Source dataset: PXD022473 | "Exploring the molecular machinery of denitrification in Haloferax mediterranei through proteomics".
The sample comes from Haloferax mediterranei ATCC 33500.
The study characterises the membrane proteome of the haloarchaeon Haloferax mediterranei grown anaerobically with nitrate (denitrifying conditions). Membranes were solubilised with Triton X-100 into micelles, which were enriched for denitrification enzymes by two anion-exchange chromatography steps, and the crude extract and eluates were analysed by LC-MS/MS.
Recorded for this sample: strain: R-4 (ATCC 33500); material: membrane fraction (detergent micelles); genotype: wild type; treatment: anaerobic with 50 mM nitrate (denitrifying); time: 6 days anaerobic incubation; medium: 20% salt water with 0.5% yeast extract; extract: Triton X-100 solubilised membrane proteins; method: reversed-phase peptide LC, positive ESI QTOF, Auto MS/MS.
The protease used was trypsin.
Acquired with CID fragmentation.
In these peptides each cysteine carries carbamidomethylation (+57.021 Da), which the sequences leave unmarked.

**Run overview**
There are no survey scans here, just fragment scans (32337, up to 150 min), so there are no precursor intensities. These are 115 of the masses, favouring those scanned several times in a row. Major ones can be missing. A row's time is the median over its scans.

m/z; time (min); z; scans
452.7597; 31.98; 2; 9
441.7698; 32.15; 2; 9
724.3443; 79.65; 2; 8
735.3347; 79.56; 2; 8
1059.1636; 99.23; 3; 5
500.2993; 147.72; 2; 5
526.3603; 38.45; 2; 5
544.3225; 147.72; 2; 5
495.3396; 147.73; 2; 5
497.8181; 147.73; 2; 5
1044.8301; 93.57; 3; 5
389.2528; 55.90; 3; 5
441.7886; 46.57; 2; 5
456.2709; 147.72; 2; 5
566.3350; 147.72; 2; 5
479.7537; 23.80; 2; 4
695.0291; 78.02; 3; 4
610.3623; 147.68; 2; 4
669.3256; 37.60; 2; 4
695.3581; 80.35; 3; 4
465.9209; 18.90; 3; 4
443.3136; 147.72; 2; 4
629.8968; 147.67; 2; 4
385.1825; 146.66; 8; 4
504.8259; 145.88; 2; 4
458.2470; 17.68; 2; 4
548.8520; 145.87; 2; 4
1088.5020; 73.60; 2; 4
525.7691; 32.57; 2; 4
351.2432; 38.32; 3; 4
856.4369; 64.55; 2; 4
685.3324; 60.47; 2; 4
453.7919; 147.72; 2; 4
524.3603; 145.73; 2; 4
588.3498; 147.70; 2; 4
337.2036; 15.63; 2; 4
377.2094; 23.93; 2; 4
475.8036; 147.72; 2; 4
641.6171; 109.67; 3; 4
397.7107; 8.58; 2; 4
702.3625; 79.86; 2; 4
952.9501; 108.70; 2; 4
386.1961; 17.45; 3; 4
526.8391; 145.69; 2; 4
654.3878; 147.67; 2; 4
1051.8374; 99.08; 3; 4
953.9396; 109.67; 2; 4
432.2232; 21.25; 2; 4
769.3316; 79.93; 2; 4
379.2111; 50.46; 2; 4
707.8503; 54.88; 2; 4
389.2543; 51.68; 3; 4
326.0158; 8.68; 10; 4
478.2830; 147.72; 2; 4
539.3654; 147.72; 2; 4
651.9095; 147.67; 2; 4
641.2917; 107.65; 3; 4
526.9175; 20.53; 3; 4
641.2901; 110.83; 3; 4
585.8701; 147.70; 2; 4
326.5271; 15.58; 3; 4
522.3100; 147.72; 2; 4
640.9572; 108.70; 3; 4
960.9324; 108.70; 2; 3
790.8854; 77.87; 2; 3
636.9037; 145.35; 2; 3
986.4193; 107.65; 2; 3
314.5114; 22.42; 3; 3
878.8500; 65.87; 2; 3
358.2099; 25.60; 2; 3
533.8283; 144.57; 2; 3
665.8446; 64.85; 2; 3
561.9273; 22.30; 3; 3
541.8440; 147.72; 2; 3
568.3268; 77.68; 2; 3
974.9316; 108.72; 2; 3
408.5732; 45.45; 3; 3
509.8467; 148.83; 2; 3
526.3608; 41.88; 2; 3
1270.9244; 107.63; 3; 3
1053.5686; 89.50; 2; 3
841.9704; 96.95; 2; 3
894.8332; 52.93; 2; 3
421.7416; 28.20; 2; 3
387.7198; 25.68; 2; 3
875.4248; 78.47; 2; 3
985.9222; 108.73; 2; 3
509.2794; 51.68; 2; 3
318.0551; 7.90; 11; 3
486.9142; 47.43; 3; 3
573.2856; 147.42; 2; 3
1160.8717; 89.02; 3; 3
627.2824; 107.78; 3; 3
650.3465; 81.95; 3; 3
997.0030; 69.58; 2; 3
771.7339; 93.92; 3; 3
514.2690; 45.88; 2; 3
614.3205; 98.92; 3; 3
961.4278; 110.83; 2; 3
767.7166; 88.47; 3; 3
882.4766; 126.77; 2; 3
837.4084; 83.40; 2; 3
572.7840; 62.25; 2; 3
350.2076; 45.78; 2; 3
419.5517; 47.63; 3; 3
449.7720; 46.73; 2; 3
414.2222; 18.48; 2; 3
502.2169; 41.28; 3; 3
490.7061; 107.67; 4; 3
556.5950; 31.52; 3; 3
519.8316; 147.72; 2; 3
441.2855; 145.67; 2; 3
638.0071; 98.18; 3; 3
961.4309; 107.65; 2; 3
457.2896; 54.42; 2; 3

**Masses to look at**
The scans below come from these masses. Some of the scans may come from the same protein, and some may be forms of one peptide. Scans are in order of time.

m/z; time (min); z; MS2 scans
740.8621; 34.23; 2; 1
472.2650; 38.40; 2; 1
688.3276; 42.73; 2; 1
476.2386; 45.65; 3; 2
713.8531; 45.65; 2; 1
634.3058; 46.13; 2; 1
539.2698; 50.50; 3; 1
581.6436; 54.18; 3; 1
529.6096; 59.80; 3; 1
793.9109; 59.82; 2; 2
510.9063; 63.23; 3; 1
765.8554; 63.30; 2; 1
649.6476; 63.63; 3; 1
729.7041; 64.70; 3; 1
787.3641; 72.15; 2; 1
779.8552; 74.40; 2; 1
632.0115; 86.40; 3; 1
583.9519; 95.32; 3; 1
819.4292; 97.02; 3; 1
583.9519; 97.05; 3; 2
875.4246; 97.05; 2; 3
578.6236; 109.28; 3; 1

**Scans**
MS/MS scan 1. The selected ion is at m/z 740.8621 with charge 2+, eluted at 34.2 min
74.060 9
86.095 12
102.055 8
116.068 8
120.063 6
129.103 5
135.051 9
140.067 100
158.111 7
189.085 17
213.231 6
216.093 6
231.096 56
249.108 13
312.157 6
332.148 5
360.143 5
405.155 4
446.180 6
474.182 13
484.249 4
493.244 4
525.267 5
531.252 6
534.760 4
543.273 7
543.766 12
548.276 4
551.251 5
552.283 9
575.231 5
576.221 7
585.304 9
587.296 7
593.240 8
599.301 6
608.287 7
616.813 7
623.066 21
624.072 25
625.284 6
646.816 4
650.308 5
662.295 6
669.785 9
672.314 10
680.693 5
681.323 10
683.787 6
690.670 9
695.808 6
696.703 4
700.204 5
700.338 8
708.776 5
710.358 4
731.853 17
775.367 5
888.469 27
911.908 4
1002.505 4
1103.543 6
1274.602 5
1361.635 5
Ions assigned: 249.11 [y2], 593.24 [y5], 646.82 [y11^2], 189.09 [b2], 405.16 [b4], 662.30 [b6], 888.47 [b8], 1002.51 [b9], 1103.54 [b10], 552.28 [b10^2], 616.81 [b11^2], 1361.64 [b12], 681.32 [b12^2], 102.06 [y1-18], 231.10 [y2-18], 360.14 [y3-18], 575.23 [y5-18], 576.22 [y5-17], 587.30 [y10-18^2], 1274.60 [y11-18], 493.24 [b9-17^2], 543.27 [b10-18^2], 543.77 [b10-17^2], 608.29 [b11-17^2], 672.31 [b12-18^2], 74.06 [a1], 731.85 [precursor-18^2], 474.18 [int NTEE], 86.10 [imm L/I]
Peptide candidates:
1) TSTDKELINTEET - very likely, 90%
Source protein: Uncharacterized protein (E6P09_13510, A0A4P8P631)

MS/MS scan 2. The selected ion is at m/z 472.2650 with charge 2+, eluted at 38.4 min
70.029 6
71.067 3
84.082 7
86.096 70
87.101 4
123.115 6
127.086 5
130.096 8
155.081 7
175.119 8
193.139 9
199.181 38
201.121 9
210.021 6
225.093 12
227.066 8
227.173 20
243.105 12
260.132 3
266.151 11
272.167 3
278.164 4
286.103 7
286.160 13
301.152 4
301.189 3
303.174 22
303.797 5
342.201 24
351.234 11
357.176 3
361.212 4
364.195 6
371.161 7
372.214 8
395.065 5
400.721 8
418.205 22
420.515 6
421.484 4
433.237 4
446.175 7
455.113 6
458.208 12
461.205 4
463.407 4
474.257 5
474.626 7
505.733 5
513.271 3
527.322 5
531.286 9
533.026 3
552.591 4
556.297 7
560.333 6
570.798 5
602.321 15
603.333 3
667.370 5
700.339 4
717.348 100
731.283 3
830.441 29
Ions assigned: 175.12 [y1], 303.17 [y2], 418.21 [y3], 531.29 [y4], 266.15 [y4^2], 602.32 [y5], 717.35 [y6], 830.44 [y7], 227.17 [b2], 342.20 [b3], 513.27 [y4-18], 700.34 [y6-17], 199.18 [a2], 357.18 [int IDQ], 86.10 [imm L/I], 87.10 [imm L/I M+1]
Peptide candidates:
1) ILDAIDQR - near certain, 99%
Source protein: Glucan 1,4-alpha-maltohydrolase /alpha-glucosidase (amy4, I3R5J6)

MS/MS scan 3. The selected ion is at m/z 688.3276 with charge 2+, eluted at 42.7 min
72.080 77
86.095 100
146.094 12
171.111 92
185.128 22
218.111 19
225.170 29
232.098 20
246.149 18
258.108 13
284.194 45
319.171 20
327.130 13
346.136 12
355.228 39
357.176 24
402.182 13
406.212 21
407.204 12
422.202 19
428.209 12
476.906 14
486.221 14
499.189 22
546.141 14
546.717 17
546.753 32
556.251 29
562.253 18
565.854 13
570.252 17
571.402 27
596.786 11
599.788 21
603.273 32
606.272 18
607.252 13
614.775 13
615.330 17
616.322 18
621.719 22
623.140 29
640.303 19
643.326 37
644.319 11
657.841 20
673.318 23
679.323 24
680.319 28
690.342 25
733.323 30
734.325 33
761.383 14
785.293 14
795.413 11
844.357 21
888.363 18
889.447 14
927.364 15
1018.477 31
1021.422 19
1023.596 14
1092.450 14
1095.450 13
Ions assigned: 562.25 [y5], 733.32 [y8], 1021.42 [y10], 1092.45 [y11], 603.27 [y12^2], 171.11 [b2], 284.19 [b3], 355.23 [b4], 643.33 [b6], 844.36 [y9-17], 596.79 [b13-18^2], 615.33 [a6], 679.32 [precursor-18^2], 72.08 [imm V], 86.10 [imm L/I]
Peptide candidates:
1) VAIACQGGGSHTAF - toss-up, 50%
Source protein: Patatin (rssA, I3RBH0), if the peptide is right

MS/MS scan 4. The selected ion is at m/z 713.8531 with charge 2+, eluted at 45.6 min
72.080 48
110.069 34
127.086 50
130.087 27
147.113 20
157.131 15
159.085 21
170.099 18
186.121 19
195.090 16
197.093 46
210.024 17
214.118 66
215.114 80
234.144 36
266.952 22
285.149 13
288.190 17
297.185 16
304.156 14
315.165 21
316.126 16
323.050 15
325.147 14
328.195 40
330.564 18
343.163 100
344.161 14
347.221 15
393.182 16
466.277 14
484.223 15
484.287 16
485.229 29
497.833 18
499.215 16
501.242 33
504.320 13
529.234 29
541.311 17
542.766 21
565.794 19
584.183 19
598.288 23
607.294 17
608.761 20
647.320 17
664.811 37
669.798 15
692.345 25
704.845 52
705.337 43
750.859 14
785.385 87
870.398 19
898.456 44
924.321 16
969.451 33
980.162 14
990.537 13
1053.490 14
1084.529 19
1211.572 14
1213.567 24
Ions assigned: 147.11 [y1], 234.14 [y2], 484.29 [y4], 541.31 [y5], 785.39 [y7], 898.46 [y8], 1084.53 [y9], 542.77 [y9^2], 1213.57 [y10], 607.29 [y10^2], 214.12 [b2], 343.16 [b3], 529.23 [b4], 130.09 [y1-17], 466.28 [y4-18], 598.29 [y10-18^2], 197.09 [b2-17], 325.15 [b3-18], 186.12 [a2], 315.17 [a3], 501.24 [a4], 704.85 [precursor-18^2], 705.34 [precursor-17^2], 316.13 [int EW], 72.08 [imm V], 110.07 [imm H]
Peptide candidates:
1) VNEWIDEGHLSK - near certain, 99%
Source protein: Patatin (rssA, I3RBH0)

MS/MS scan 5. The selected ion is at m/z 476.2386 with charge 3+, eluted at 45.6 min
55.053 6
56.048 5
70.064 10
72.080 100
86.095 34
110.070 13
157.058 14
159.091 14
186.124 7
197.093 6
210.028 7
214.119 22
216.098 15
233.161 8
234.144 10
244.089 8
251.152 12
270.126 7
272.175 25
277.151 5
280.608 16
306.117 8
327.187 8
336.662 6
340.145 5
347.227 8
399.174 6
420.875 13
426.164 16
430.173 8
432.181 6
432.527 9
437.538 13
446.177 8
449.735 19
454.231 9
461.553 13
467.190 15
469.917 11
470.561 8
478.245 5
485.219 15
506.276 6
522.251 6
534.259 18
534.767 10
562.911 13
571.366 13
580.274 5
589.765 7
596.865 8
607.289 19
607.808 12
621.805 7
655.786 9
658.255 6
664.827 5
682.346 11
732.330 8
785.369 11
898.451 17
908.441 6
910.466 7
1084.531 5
Same neutral mass as scan 4, at another charge and at about the same time. Recurring here: scan 4's b2, y2, y7, y8, y9 and y10^2.
Ions assigned: 234.14 [y2], 347.23 [y3], 785.37 [y7], 898.45 [y8], 449.74 [y8^2], 1084.53 [y9], 607.29 [y10^2], 214.12 [b2], 534.26 [y9-17^2], 197.09 [b2-17], 186.12 [a2], 470.56 [precursor-17^3], 216.10 [int NE-28], 244.09 [int NE], 72.08 [imm V], 86.10 [imm L/I], 110.07 [imm H], 159.09 [imm W]
Peptide candidates:
1) VNEWIDEGHLSK - near certain, 99%
Source protein: Patatin (rssA, I3RBH0)

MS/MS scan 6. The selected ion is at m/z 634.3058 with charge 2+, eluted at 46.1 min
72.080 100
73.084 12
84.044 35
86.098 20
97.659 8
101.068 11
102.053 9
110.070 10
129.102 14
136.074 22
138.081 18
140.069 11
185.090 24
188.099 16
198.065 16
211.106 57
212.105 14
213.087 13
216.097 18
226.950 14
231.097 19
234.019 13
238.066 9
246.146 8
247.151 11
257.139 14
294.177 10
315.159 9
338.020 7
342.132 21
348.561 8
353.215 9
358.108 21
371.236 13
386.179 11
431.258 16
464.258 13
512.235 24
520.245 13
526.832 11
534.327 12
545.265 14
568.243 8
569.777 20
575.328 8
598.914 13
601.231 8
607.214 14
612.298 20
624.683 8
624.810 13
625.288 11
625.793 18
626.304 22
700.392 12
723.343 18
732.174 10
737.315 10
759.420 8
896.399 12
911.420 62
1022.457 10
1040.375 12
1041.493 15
Ions assigned: 294.18 [y2], 723.34 [y5], 911.42 [y7], 520.25 [y8^2], 569.78 [y9^2], 129.10 [y1-18], 1022.46 [y8-17], 211.11 [b2-18], 102.05 [a1], 625.29 [precursor-18^2], 625.79 [precursor-17^2], 72.08 [imm V], 84.04 [imm E-18], 110.07 [imm H], 136.07 [imm Y], 73.08 [imm V M+1]
Peptide candidates:
1) (+42.01)-SVQSTYEHFK - very likely, 90%
Source protein: Uncharacterized protein (E6P09_13510, A0A4P8P631)

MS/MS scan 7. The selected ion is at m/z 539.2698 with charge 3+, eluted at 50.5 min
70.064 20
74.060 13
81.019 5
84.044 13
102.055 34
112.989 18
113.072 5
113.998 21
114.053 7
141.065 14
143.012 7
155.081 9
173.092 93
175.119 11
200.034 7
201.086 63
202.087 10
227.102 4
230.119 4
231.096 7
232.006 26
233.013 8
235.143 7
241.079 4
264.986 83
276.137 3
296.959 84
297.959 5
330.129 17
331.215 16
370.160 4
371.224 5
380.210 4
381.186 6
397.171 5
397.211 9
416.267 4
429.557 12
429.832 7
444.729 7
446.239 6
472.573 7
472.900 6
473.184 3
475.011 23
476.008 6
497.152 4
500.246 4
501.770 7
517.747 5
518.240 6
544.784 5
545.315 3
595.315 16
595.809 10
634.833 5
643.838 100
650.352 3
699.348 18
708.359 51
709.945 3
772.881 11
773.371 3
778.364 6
Ions assigned: 175.12 [y1], 331.22 [y2], 446.24 [y3], 380.21 [y6^2], 444.73 [y7^2], 544.78 [y9^2], 595.32 [y10^2], 643.84 [y11^2], 708.36 [y12^2], 472.57 [y12^3], 772.88 [y13^2], 201.09 [b2], 330.13 [b3], 634.83 [y11-18^2], 699.35 [y12-18^2], 173.09 [a2], 227.10 [int EP], 70.06 [imm P], 74.06 [imm T], 84.04 [imm E-18], 102.06 [imm E], 202.09 [b2 M+1]
Peptide candidates:
1) AEEPTSLEEIADRR - near certain, 99%
Source protein: Patatin (rssA, I3RBH0)

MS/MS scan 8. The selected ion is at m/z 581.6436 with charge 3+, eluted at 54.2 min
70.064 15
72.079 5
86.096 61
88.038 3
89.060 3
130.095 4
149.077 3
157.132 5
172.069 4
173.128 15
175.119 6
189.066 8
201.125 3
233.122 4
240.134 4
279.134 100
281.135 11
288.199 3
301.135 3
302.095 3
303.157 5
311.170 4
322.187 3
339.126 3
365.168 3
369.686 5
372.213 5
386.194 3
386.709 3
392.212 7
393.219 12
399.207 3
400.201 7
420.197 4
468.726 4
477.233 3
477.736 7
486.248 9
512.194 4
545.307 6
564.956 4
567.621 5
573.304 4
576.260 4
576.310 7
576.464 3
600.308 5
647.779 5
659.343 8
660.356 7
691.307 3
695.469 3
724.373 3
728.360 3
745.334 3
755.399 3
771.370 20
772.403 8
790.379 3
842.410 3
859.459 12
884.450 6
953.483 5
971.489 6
Ions assigned: 175.12 [y1], 288.20 [y2], 545.31 [y4], 659.34 [y5], 859.46 [y7], 400.20 [b3], 600.31 [b5], 771.37 [b7], 386.19 [b7^2], 884.45 [b8], 971.49 [b9], 486.25 [b9^2], 728.36 [b13^2], 755.40 [y6-17], 953.48 [b9-18], 477.74 [b9-17^2], 86.10 [imm L/I]
Peptide candidates:
1) RNELSGNISLNQELR - near certain, 99%
Source protein: Patatin (rssA, I3RBH0)

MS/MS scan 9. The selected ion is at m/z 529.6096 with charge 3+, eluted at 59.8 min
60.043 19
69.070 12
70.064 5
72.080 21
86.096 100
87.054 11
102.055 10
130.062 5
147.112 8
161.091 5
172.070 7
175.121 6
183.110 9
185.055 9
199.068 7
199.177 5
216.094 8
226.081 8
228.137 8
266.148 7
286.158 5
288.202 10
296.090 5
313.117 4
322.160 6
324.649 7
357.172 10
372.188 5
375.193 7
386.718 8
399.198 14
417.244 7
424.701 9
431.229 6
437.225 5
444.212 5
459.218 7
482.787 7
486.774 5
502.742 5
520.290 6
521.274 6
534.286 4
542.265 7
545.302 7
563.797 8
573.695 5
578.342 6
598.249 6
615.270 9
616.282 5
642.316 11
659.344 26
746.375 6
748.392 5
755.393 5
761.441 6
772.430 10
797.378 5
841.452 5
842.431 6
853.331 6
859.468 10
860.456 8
Compared with scan 8, the neutral mass is about 156.10 Da lighter. The peaks in common include that scan's y1, y2, y4, y5 and y7. Shifted by that mass: that scan's b5 to 444.21 (b4 here), b7 to 615.27 (b6 here).
Ions assigned: 175.12 [y1], 288.20 [y2], 417.24 [y3], 545.30 [y4], 659.34 [y5], 772.43 [y6], 386.72 [y6^2], 859.47 [y7], 486.77 [y8^2], 357.17 [b3], 444.21 [b4], 615.27 [b6], 642.32 [y5-17], 755.39 [y6-17], 841.45 [y7-18], 842.43 [y7-17], 563.80 [y10-17^2], 226.08 [b2-18], 598.25 [b6-17], 797.38 [b8-18], 87.05 [a1], 216.09 [a2], 172.07 [int GN], 372.19 [int LSGN], 60.04 [imm S], 86.10 [imm L/I], 102.06 [imm E]
Peptide candidates:
1) NELSGNISLNQELR - near certain, 99%
Source protein: Patatin (rssA, I3RBH0)

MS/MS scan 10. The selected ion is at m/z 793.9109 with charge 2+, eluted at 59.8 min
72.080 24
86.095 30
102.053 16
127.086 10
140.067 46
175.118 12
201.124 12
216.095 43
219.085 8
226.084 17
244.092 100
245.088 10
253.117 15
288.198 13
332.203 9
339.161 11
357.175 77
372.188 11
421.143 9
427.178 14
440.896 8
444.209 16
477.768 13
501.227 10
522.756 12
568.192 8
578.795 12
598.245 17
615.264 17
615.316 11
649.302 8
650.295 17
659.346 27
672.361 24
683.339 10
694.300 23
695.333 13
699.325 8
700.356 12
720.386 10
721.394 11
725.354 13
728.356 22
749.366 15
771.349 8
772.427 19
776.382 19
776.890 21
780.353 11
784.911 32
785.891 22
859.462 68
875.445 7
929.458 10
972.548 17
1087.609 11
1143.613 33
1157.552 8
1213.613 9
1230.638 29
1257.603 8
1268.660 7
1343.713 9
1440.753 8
Same neutral mass as scan 9, in a different charge state and at about the same time. The peaks in common include that scan's b3, b4, b6, y1, y2, y5, y6 and y7.
Ions assigned: 175.12 [y1], 288.20 [y2], 659.35 [y5], 772.43 [y6], 859.46 [y7], 972.55 [y8], 1143.61 [y10], 1230.64 [y11], 1343.71 [y12], 672.36 [y12^2], 244.09 [b2], 357.18 [b3], 444.21 [b4], 501.23 [b5], 615.26 [b6], 728.36 [b7], 477.77 [y8-18^2], 1213.61 [y11-17], 226.08 [b2-18], 339.16 [b3-18], 427.18 [b4-17], 598.25 [b6-17], 216.10 [a2], 700.36 [a7], 784.91 [precursor-18^2], 201.12 [int LS], 372.19 [int LSGN], 86.10 [imm L/I], 102.05 [imm E]
Peptide candidates:
1) NELSGNISLNQELR - near certain, 99%
Source protein: Patatin (rssA, I3RBH0)

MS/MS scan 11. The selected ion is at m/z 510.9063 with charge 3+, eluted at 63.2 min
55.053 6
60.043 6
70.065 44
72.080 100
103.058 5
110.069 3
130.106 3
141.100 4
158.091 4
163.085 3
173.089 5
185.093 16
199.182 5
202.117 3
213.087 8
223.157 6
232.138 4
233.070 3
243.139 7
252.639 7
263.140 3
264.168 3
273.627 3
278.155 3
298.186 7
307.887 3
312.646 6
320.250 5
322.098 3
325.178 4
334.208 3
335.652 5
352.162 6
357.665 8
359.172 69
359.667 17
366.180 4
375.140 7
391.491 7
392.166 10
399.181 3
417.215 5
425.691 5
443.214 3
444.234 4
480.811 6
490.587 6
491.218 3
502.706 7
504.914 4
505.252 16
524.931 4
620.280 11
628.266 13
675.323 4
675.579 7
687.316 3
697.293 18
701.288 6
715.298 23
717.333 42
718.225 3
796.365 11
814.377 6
Ions assigned: 232.14 [y2], 392.17 [y3], 505.25 [y4], 620.28 [y5], 717.33 [y6], 359.17 [y6^2], 366.18 [b3], 628.27 [b5], 715.30 [b6], 814.38 [b7], 158.09 [y1-17], 375.14 [y3-17], 443.21 [y8-18^2], 697.29 [b6-18], 796.37 [b7-18], 223.16 [a2], 185.09 [int PD-28], 213.09 [int PD], 70.07 [imm P], 72.08 [imm V], 110.07 [imm H]
Peptide candidates:
1) HIDFDSVPDLCGR - near certain, 99%
Source protein: Patatin (rssA, I3RBH0)

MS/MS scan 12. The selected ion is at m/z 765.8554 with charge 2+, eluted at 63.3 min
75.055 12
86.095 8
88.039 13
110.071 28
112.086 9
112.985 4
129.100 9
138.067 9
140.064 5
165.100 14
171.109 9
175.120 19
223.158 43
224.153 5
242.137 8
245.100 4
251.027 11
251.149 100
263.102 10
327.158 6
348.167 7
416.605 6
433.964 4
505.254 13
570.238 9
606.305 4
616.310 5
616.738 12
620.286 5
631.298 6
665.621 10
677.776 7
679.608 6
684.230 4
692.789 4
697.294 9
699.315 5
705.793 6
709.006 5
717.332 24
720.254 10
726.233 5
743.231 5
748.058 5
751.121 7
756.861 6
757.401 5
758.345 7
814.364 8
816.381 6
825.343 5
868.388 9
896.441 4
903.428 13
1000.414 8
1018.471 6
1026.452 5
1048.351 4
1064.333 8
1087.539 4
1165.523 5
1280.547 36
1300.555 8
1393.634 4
Same neutral mass as scan 11, in a different charge state and at about the same time. The peaks in common include scan 11's b7, y4, y5 and y6.
Ions assigned: 175.12 [y1], 505.25 [y4], 620.29 [y5], 717.33 [y6], 903.43 [y8], 1018.47 [y9], 1165.52 [y10], 1280.55 [y11], 1393.63 [y12], 251.15 [b2], 814.36 [b7], 1026.45 [b9], 699.32 [y6-18], 348.17 [b3-18], 697.29 [b6-18], 223.16 [a2], 756.86 [precursor-18^2], 263.10 [int DF], 86.10 [imm L/I], 88.04 [imm D], 110.07 [imm H], 112.09 [imm R-17]
Peptide candidates:
1) HIDFDSVPDLCGR - near certain, 99%
Source protein: Patatin (rssA, I3RBH0)

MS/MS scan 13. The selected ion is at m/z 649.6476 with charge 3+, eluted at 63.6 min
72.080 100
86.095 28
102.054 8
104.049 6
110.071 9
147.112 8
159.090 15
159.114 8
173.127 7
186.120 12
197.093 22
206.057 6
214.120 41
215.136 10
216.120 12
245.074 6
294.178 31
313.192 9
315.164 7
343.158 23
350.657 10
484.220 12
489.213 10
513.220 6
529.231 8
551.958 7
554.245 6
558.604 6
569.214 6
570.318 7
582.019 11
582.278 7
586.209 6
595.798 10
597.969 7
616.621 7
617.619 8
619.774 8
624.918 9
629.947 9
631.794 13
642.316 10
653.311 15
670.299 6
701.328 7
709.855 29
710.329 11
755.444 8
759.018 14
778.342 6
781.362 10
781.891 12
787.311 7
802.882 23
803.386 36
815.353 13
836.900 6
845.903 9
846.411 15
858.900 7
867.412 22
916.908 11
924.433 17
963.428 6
Against scan 5, the neutral mass is about 520.23 Da heavier. The peaks in common include that scan's b2. Moved by the same mass, divided by the ion's charge: that scan's y8^2 to 709.86 (y12^2 here), y10^2 to 867.41 (y14^2 here).
Ions assigned: 147.11 [y1], 294.18 [y2], 595.80 [y10^2], 653.31 [y11^2], 709.86 [y12^2], 802.88 [y13^2], 867.41 [y14^2], 924.43 [y15^2], 616.62 [y15^3], 214.12 [b2], 343.16 [b3], 529.23 [b4], 642.32 [b5], 701.33 [y12-17^2], 858.90 [y14-17^2], 197.09 [b2-17], 631.79 [b11-18^2], 186.12 [a2], 315.16 [a3], 245.07 [int DE], 72.08 [imm V], 86.10 [imm L/I], 102.05 [imm E], 110.07 [imm H], 159.09 [imm W], 803.39 [y13^2 M+1]
Peptide candidates:
1) VNEWIDEGHLSK(+43.01)SDFK - likely, 70%
2) VNEWIDEGHLSKSDFK(+43.01) - long shot, 10%
Source protein: Patatin (rssA, I3RBH0), if the peptide is right

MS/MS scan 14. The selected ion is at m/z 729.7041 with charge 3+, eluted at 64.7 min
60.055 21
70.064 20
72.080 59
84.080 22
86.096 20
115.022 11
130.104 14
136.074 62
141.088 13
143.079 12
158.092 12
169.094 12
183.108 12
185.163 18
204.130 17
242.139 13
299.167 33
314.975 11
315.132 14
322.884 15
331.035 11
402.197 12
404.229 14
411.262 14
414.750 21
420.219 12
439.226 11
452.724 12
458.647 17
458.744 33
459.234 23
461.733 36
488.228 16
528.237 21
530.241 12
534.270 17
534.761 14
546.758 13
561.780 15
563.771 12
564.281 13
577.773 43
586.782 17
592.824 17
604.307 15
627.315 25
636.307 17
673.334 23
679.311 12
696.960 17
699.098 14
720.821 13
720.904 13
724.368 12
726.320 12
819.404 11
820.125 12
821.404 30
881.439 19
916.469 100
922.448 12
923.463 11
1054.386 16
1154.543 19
Ions assigned: 916.47 [y8], 458.74 [y8^2], 821.40 [b8], 922.45 [b9], 461.73 [b9^2], 586.78 [b11^2], 636.31 [b12^2], 158.09 [y1-17], 452.72 [b9-18^2], 534.27 [b10-18^2], 1154.54 [b11-18], 577.77 [b11-18^2], 627.32 [b12-18^2], 70.06 [imm P], 72.08 [imm V], 86.10 [imm L/I], 136.07 [imm Y]
Peptide candidates:
1) VHGVALDETYSVPDTVTVER - toss-up, 60%
Source protein: Glucan 1,4-alpha-maltohydrolase /alpha-glucosidase (amy4, I3R5J6), if the peptide is right

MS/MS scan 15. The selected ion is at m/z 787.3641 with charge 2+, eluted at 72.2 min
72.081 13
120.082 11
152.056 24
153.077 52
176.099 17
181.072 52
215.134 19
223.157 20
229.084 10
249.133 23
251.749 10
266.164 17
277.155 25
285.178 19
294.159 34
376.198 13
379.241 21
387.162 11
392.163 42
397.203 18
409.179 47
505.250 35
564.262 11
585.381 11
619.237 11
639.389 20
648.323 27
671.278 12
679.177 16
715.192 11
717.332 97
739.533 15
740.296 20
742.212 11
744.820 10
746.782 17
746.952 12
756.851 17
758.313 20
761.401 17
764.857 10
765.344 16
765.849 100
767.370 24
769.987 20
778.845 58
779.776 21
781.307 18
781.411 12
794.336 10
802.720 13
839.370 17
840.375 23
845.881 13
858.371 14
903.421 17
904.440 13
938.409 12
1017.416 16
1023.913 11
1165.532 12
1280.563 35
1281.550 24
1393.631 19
Compared with scan 11, this peptide measures about 43.02 Da heavier. Recurring here: that scan's y3, y4 and y6. Moved by the same mass: that scan's b5 to 671.28, b6 to 758.31.
Ions assigned: 392.16 [y3], 505.25 [y4], 717.33 [y6], 903.42 [y8], 1165.53 [y10], 1280.56 [y11], 1393.63 [y12], 181.07 [b1], 294.16 [b2], 409.18 [b3], 671.28 [b5], 758.31 [b6], 740.30 [b6-18], 839.37 [b7-18], 153.08 [a1], 266.16 [a2], 778.85 [precursor-17^2], 72.08 [imm V], 120.08 [imm F]
Peptide candidates:
1) (+43.01)-HIDFDSVPDLCGR - very likely, 85%
Source protein: Patatin (rssA, I3RBH0)

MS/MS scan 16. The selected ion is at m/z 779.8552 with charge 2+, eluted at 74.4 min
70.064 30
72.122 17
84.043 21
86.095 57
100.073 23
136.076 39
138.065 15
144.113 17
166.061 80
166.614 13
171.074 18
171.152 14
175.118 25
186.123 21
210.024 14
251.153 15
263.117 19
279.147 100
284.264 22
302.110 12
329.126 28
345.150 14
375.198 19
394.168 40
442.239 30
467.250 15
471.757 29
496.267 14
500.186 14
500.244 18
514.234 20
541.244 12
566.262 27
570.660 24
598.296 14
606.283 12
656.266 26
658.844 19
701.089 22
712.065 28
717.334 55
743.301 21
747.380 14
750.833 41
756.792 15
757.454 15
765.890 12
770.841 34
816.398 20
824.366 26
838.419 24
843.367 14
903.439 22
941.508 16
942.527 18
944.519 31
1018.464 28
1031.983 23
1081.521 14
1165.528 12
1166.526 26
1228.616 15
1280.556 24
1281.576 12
Against scan 11, the neutral mass is about 28.00 Da heavier. The peaks in common include that scan's y6. Shifted by that mass: that scan's b3 to 394.17, b5 to 656.27, b6 to 743.30.
Ions assigned: 175.12 [y1], 717.33 [y6], 816.40 [y7], 903.44 [y8], 1018.46 [y9], 1165.53 [y10], 1280.56 [y11], 166.06 [b1], 279.15 [b2], 394.17 [b3], 541.24 [b4], 656.27 [b5], 743.30 [b6], 824.37 [b7-18], 138.07 [a1], 251.15 [a2], 770.84 [precursor-18^2], 70.06 [imm P], 86.10 [imm L/I]
Peptide candidates:
1) (+27.99)-HIDFDSVPDLCGR - very likely, 90%
Source protein: Patatin (rssA, I3RBH0)

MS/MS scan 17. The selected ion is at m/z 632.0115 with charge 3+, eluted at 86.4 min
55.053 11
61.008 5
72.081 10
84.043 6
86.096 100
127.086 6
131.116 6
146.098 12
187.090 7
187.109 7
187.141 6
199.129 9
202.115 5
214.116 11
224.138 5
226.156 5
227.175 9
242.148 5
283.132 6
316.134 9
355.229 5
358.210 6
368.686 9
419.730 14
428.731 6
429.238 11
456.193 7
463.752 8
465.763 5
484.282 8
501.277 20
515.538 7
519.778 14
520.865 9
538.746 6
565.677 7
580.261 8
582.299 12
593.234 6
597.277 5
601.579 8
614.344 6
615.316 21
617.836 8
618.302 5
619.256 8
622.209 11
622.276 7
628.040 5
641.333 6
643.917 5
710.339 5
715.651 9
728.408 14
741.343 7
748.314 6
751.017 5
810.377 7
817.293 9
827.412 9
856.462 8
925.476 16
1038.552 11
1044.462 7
Ions assigned: 501.28 [y4], 615.32 [y5], 728.41 [y6], 856.46 [y7], 428.73 [y7^2], 925.48 [b7], 1038.55 [b8], 519.78 [b8^2], 419.73 [y7-18^2], 72.08 [imm V], 84.04 [imm E-18], 86.10 [imm L/I]
Peptide candidates:
1) K(+43.01)PEELWVIQINPQTR - long shot, 35%
Source protein: Patatin (rssA, I3RBH0), if the peptide is right

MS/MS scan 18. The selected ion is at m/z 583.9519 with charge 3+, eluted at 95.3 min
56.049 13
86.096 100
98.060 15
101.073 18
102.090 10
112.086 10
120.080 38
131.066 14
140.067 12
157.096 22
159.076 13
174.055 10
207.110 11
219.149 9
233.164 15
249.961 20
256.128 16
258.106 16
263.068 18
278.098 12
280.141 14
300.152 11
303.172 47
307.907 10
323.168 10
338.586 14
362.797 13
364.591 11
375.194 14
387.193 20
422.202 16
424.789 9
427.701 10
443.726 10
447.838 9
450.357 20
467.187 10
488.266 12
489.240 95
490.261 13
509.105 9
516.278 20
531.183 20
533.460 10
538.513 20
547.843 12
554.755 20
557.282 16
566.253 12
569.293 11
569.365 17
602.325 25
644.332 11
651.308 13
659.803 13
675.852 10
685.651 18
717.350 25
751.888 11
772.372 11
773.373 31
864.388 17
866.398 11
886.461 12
Ions assigned: 303.17 [y2], 489.24 [y4], 602.33 [y5], 717.35 [y6], 864.39 [y7], 256.13 [b3], 516.28 [b5], 644.33 [b6], 773.37 [b7], 886.46 [b8], 157.10 [a2], 258.11 [int QE], 263.07 [int M(+15.99)D], 300.15 [int LGE], 86.10 [imm L/I], 112.09 [imm R-17], 120.08 [imm F]
Peptide candidates:
1) SPAFLQELM(+15.99)DLGEQR - near certain, 99%
Source protein: Patatin (rssA, I3RBH0)

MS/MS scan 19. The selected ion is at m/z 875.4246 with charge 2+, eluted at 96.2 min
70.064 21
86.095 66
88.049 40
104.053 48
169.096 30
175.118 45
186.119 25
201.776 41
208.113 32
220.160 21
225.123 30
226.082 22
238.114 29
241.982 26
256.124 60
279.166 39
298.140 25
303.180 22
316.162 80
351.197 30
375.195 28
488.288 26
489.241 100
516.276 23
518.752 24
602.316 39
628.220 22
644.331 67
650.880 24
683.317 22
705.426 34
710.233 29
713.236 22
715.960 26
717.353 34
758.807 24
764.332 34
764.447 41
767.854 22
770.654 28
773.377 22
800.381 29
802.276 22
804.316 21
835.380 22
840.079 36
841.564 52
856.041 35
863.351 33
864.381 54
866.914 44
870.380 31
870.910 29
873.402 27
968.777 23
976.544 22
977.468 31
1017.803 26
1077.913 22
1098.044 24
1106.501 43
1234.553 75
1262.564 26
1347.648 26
The same neutral mass as scan 18, at another charge. Recurring here: that scan's b5, b6, b7, y2, y4, y5, y6 and y7.
Ions assigned: 175.12 [y1], 303.18 [y2], 489.24 [y4], 602.32 [y5], 717.35 [y6], 864.38 [y7], 977.47 [y8], 1106.50 [y9], 1234.55 [y10], 1347.65 [y11], 256.12 [b3], 516.28 [b5], 644.33 [b6], 773.38 [b7], 800.38 [y7-64], 238.11 [b3-18], 866.91 [precursor-17^2], 316.16 [int PAF], 70.06 [imm P], 86.10 [imm L/I], 104.05 [imm M]
Peptide candidates:
1) SPAFLQELM(+15.99)DLGEQR - near certain, 99%
Source protein: Patatin (rssA, I3RBH0)

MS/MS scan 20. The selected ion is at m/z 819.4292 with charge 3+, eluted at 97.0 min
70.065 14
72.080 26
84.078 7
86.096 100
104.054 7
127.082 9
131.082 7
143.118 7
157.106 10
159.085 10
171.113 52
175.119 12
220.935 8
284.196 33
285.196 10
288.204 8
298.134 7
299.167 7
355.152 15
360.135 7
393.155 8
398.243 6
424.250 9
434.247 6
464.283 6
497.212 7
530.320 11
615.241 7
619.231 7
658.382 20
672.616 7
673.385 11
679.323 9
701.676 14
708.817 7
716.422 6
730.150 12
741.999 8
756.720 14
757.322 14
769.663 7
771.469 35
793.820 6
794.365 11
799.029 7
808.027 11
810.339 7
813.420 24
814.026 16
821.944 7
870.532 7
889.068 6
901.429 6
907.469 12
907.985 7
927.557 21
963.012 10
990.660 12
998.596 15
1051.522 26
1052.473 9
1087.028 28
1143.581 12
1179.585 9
Ions assigned: 175.12 [y1], 288.20 [y2], 530.32 [y4], 658.38 [y5], 771.47 [y6], 870.53 [y7], 927.56 [y8], 464.28 [y8^2], 998.60 [y9], 821.94 [y15^2], 907.47 [y18^2], 1051.52 [y20^2], 1087.03 [y21^2], 1143.58 [y22^2], 171.11 [b2], 284.20 [b3], 901.43 [b10], 679.32 [b14^2], 963.01 [y19-17^2], 143.12 [a2], 813.42 [precursor-18^3], 360.14 [int ACQ], 72.08 [imm V], 86.10 [imm L/I]
Peptide candidates:
1) VAIACQGGGSHTAFTAGVLQELLR - near certain, 99%
Source protein: Patatin (rssA, I3RBH0)

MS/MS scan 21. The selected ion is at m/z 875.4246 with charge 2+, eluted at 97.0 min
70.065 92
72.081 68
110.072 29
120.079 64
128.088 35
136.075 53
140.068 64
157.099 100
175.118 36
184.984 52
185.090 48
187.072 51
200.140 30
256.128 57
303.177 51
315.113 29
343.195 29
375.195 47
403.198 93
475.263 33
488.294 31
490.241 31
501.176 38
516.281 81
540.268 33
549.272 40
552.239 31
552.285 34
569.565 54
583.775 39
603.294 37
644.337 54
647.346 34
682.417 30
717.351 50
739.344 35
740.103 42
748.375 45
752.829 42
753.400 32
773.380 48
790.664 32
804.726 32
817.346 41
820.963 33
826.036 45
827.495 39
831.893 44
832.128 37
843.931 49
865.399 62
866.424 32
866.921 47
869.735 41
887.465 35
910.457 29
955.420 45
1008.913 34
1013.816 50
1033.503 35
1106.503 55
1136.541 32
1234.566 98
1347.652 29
Same precursor as scan 19. Recurring here: scan 19's b6, b7, y1, y2, y6, y9, y10 and y11.
Ions assigned: 175.12 [y1], 303.18 [y2], 717.35 [y6], 1106.50 [y9], 1234.57 [y10], 1347.65 [y11], 185.09 [b2], 256.13 [b3], 403.20 [b4], 516.28 [b5], 644.34 [b6], 773.38 [b7], 1033.50 [b9], 739.34 [y12-17^2], 157.10 [a2], 866.42 [precursor-18^2], 866.92 [precursor-17^2], 70.07 [imm P], 120.08 [imm F]
Peptide candidates:
1) SPAFLQELM(+15.99)DLGEQR - near certain, 99%
Source protein: Patatin (rssA, I3RBH0)

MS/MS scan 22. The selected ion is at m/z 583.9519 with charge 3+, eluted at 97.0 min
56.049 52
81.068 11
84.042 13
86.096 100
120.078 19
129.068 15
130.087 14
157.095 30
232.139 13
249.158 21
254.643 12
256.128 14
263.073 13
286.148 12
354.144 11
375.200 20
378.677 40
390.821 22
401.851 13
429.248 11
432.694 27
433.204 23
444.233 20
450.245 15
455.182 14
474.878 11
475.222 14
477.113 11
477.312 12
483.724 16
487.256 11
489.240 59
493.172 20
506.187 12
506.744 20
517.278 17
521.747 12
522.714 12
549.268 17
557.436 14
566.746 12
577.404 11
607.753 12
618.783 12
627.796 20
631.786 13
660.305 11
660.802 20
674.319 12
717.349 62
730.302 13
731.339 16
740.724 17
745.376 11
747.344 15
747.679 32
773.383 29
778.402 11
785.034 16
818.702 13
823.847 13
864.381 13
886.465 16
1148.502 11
The same precursor as scan 18, but 2 min later. Recurring here: scan 18's b3, b7, b8, y4, y6 and y7.
Ions assigned: 489.24 [y4], 717.35 [y6], 864.38 [y7], 432.69 [y7^2], 256.13 [b3], 773.38 [b7], 886.47 [b8], 286.15 [y2-17], 157.10 [a2], 429.25 [int PAFL], 86.10 [imm L/I]
Peptide candidates:
1) SPAFLQELM(+15.99)DLGEQR - very likely, 90%
Source protein: Patatin (rssA, I3RBH0)

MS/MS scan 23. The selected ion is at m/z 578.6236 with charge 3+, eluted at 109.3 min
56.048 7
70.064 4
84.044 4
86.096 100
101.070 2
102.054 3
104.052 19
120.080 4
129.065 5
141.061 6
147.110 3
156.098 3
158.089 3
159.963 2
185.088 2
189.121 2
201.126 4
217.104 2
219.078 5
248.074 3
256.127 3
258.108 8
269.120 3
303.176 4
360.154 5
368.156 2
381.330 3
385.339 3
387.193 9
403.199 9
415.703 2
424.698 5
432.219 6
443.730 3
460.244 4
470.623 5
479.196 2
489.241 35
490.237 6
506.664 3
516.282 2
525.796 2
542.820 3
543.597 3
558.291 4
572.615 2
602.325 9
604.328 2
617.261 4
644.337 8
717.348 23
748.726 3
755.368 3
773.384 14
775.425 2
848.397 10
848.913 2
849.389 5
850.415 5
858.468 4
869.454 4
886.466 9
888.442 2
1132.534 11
Against scan 18, the neutral mass is about 15.98 Da lighter. Recurring here: scan 18's b5, b6, b7, b8, y2, y4, y5 and y6. Shifted by that mass: that scan's y7 to 848.40.
Ions assigned: 303.18 [y2], 432.22 [y3], 489.24 [y4], 602.33 [y5], 717.35 [y6], 848.40 [y7], 424.70 [y7^2], 256.13 [b3], 403.20 [b4], 516.28 [b5], 644.34 [b6], 773.38 [b7], 886.47 [b8], 1132.53 [b10], 415.70 [y7-18^2], 755.37 [b7-18], 869.45 [b8-17], 858.47 [a8], 572.62 [precursor-18^3], 258.11 [int QE], 70.06 [imm P], 84.04 [imm E-18], 86.10 [imm L/I], 101.07 [imm Q], 102.05 [imm E], 104.05 [imm M], 120.08 [imm F]
Peptide candidates:
1) SPAFLQELMDLGEQR - near certain, 99%
Source protein: Patatin (rssA, I3RBH0)

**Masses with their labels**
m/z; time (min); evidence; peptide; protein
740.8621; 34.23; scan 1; TSTDKELINTEET; Uncharacterized protein (A0A4P8P631)
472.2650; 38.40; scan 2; ILDAIDQR; amy4
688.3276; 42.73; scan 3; VAIACQGGGSHTAF (only a guess); rssA, if the peptide is right
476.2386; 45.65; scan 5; VNEWIDEGHLSK; rssA
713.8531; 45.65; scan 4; VNEWIDEGHLSK; rssA
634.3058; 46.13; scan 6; (+42.01)-SVQSTYEHFK; Uncharacterized protein (A0A4P8P631)
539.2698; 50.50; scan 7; AEEPTSLEEIADRR; rssA
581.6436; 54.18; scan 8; RNELSGNISLNQELR; rssA
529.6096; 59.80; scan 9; NELSGNISLNQELR; rssA
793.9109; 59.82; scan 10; NELSGNISLNQELR; rssA
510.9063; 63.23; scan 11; HIDFDSVPDLCGR; rssA
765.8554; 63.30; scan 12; HIDFDSVPDLCGR; rssA
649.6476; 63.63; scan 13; VNEWIDEGHLSK(+43.01)SDFK (uncertain); rssA, if the peptide is right
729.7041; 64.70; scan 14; VHGVALDETYSVPDTVTVER (uncertain); amy4, if the peptide is right
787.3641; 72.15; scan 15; (+43.01)-HIDFDSVPDLCGR; rssA
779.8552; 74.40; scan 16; (+27.99)-HIDFDSVPDLCGR; rssA
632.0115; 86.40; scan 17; K(+43.01)PEELWVIQINPQTR (only a guess); rssA, if the peptide is right
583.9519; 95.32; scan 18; SPAFLQELM(+15.99)DLGEQR; rssA
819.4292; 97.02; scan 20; VAIACQGGGSHTAFTAGVLQELLR; rssA
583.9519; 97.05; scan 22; SPAFLQELM(+15.99)DLGEQR; rssA
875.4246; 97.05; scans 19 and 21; SPAFLQELM(+15.99)DLGEQR; rssA
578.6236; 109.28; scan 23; SPAFLQELMDLGEQR; rssA

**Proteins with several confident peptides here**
- Scans 1 and 6: 2 peptides of Uncharacterized protein (E6P09_13510, A0A4P8P631). These scans cover residues 2-11 and 134-146 of its 146 residues.
- Scans 4, 5, 7, 8, 9, 10, 11, 12, 15, 16, 18, 19, 20, 21, 22 and 23: 7 peptides of Patatin (rssA, I3RBH0). These scans cover residues 9-32, 131-143, 230-257, 262-273 and 299-313 of its 321 residues. Scans 3, 13 and 17 may belong here too.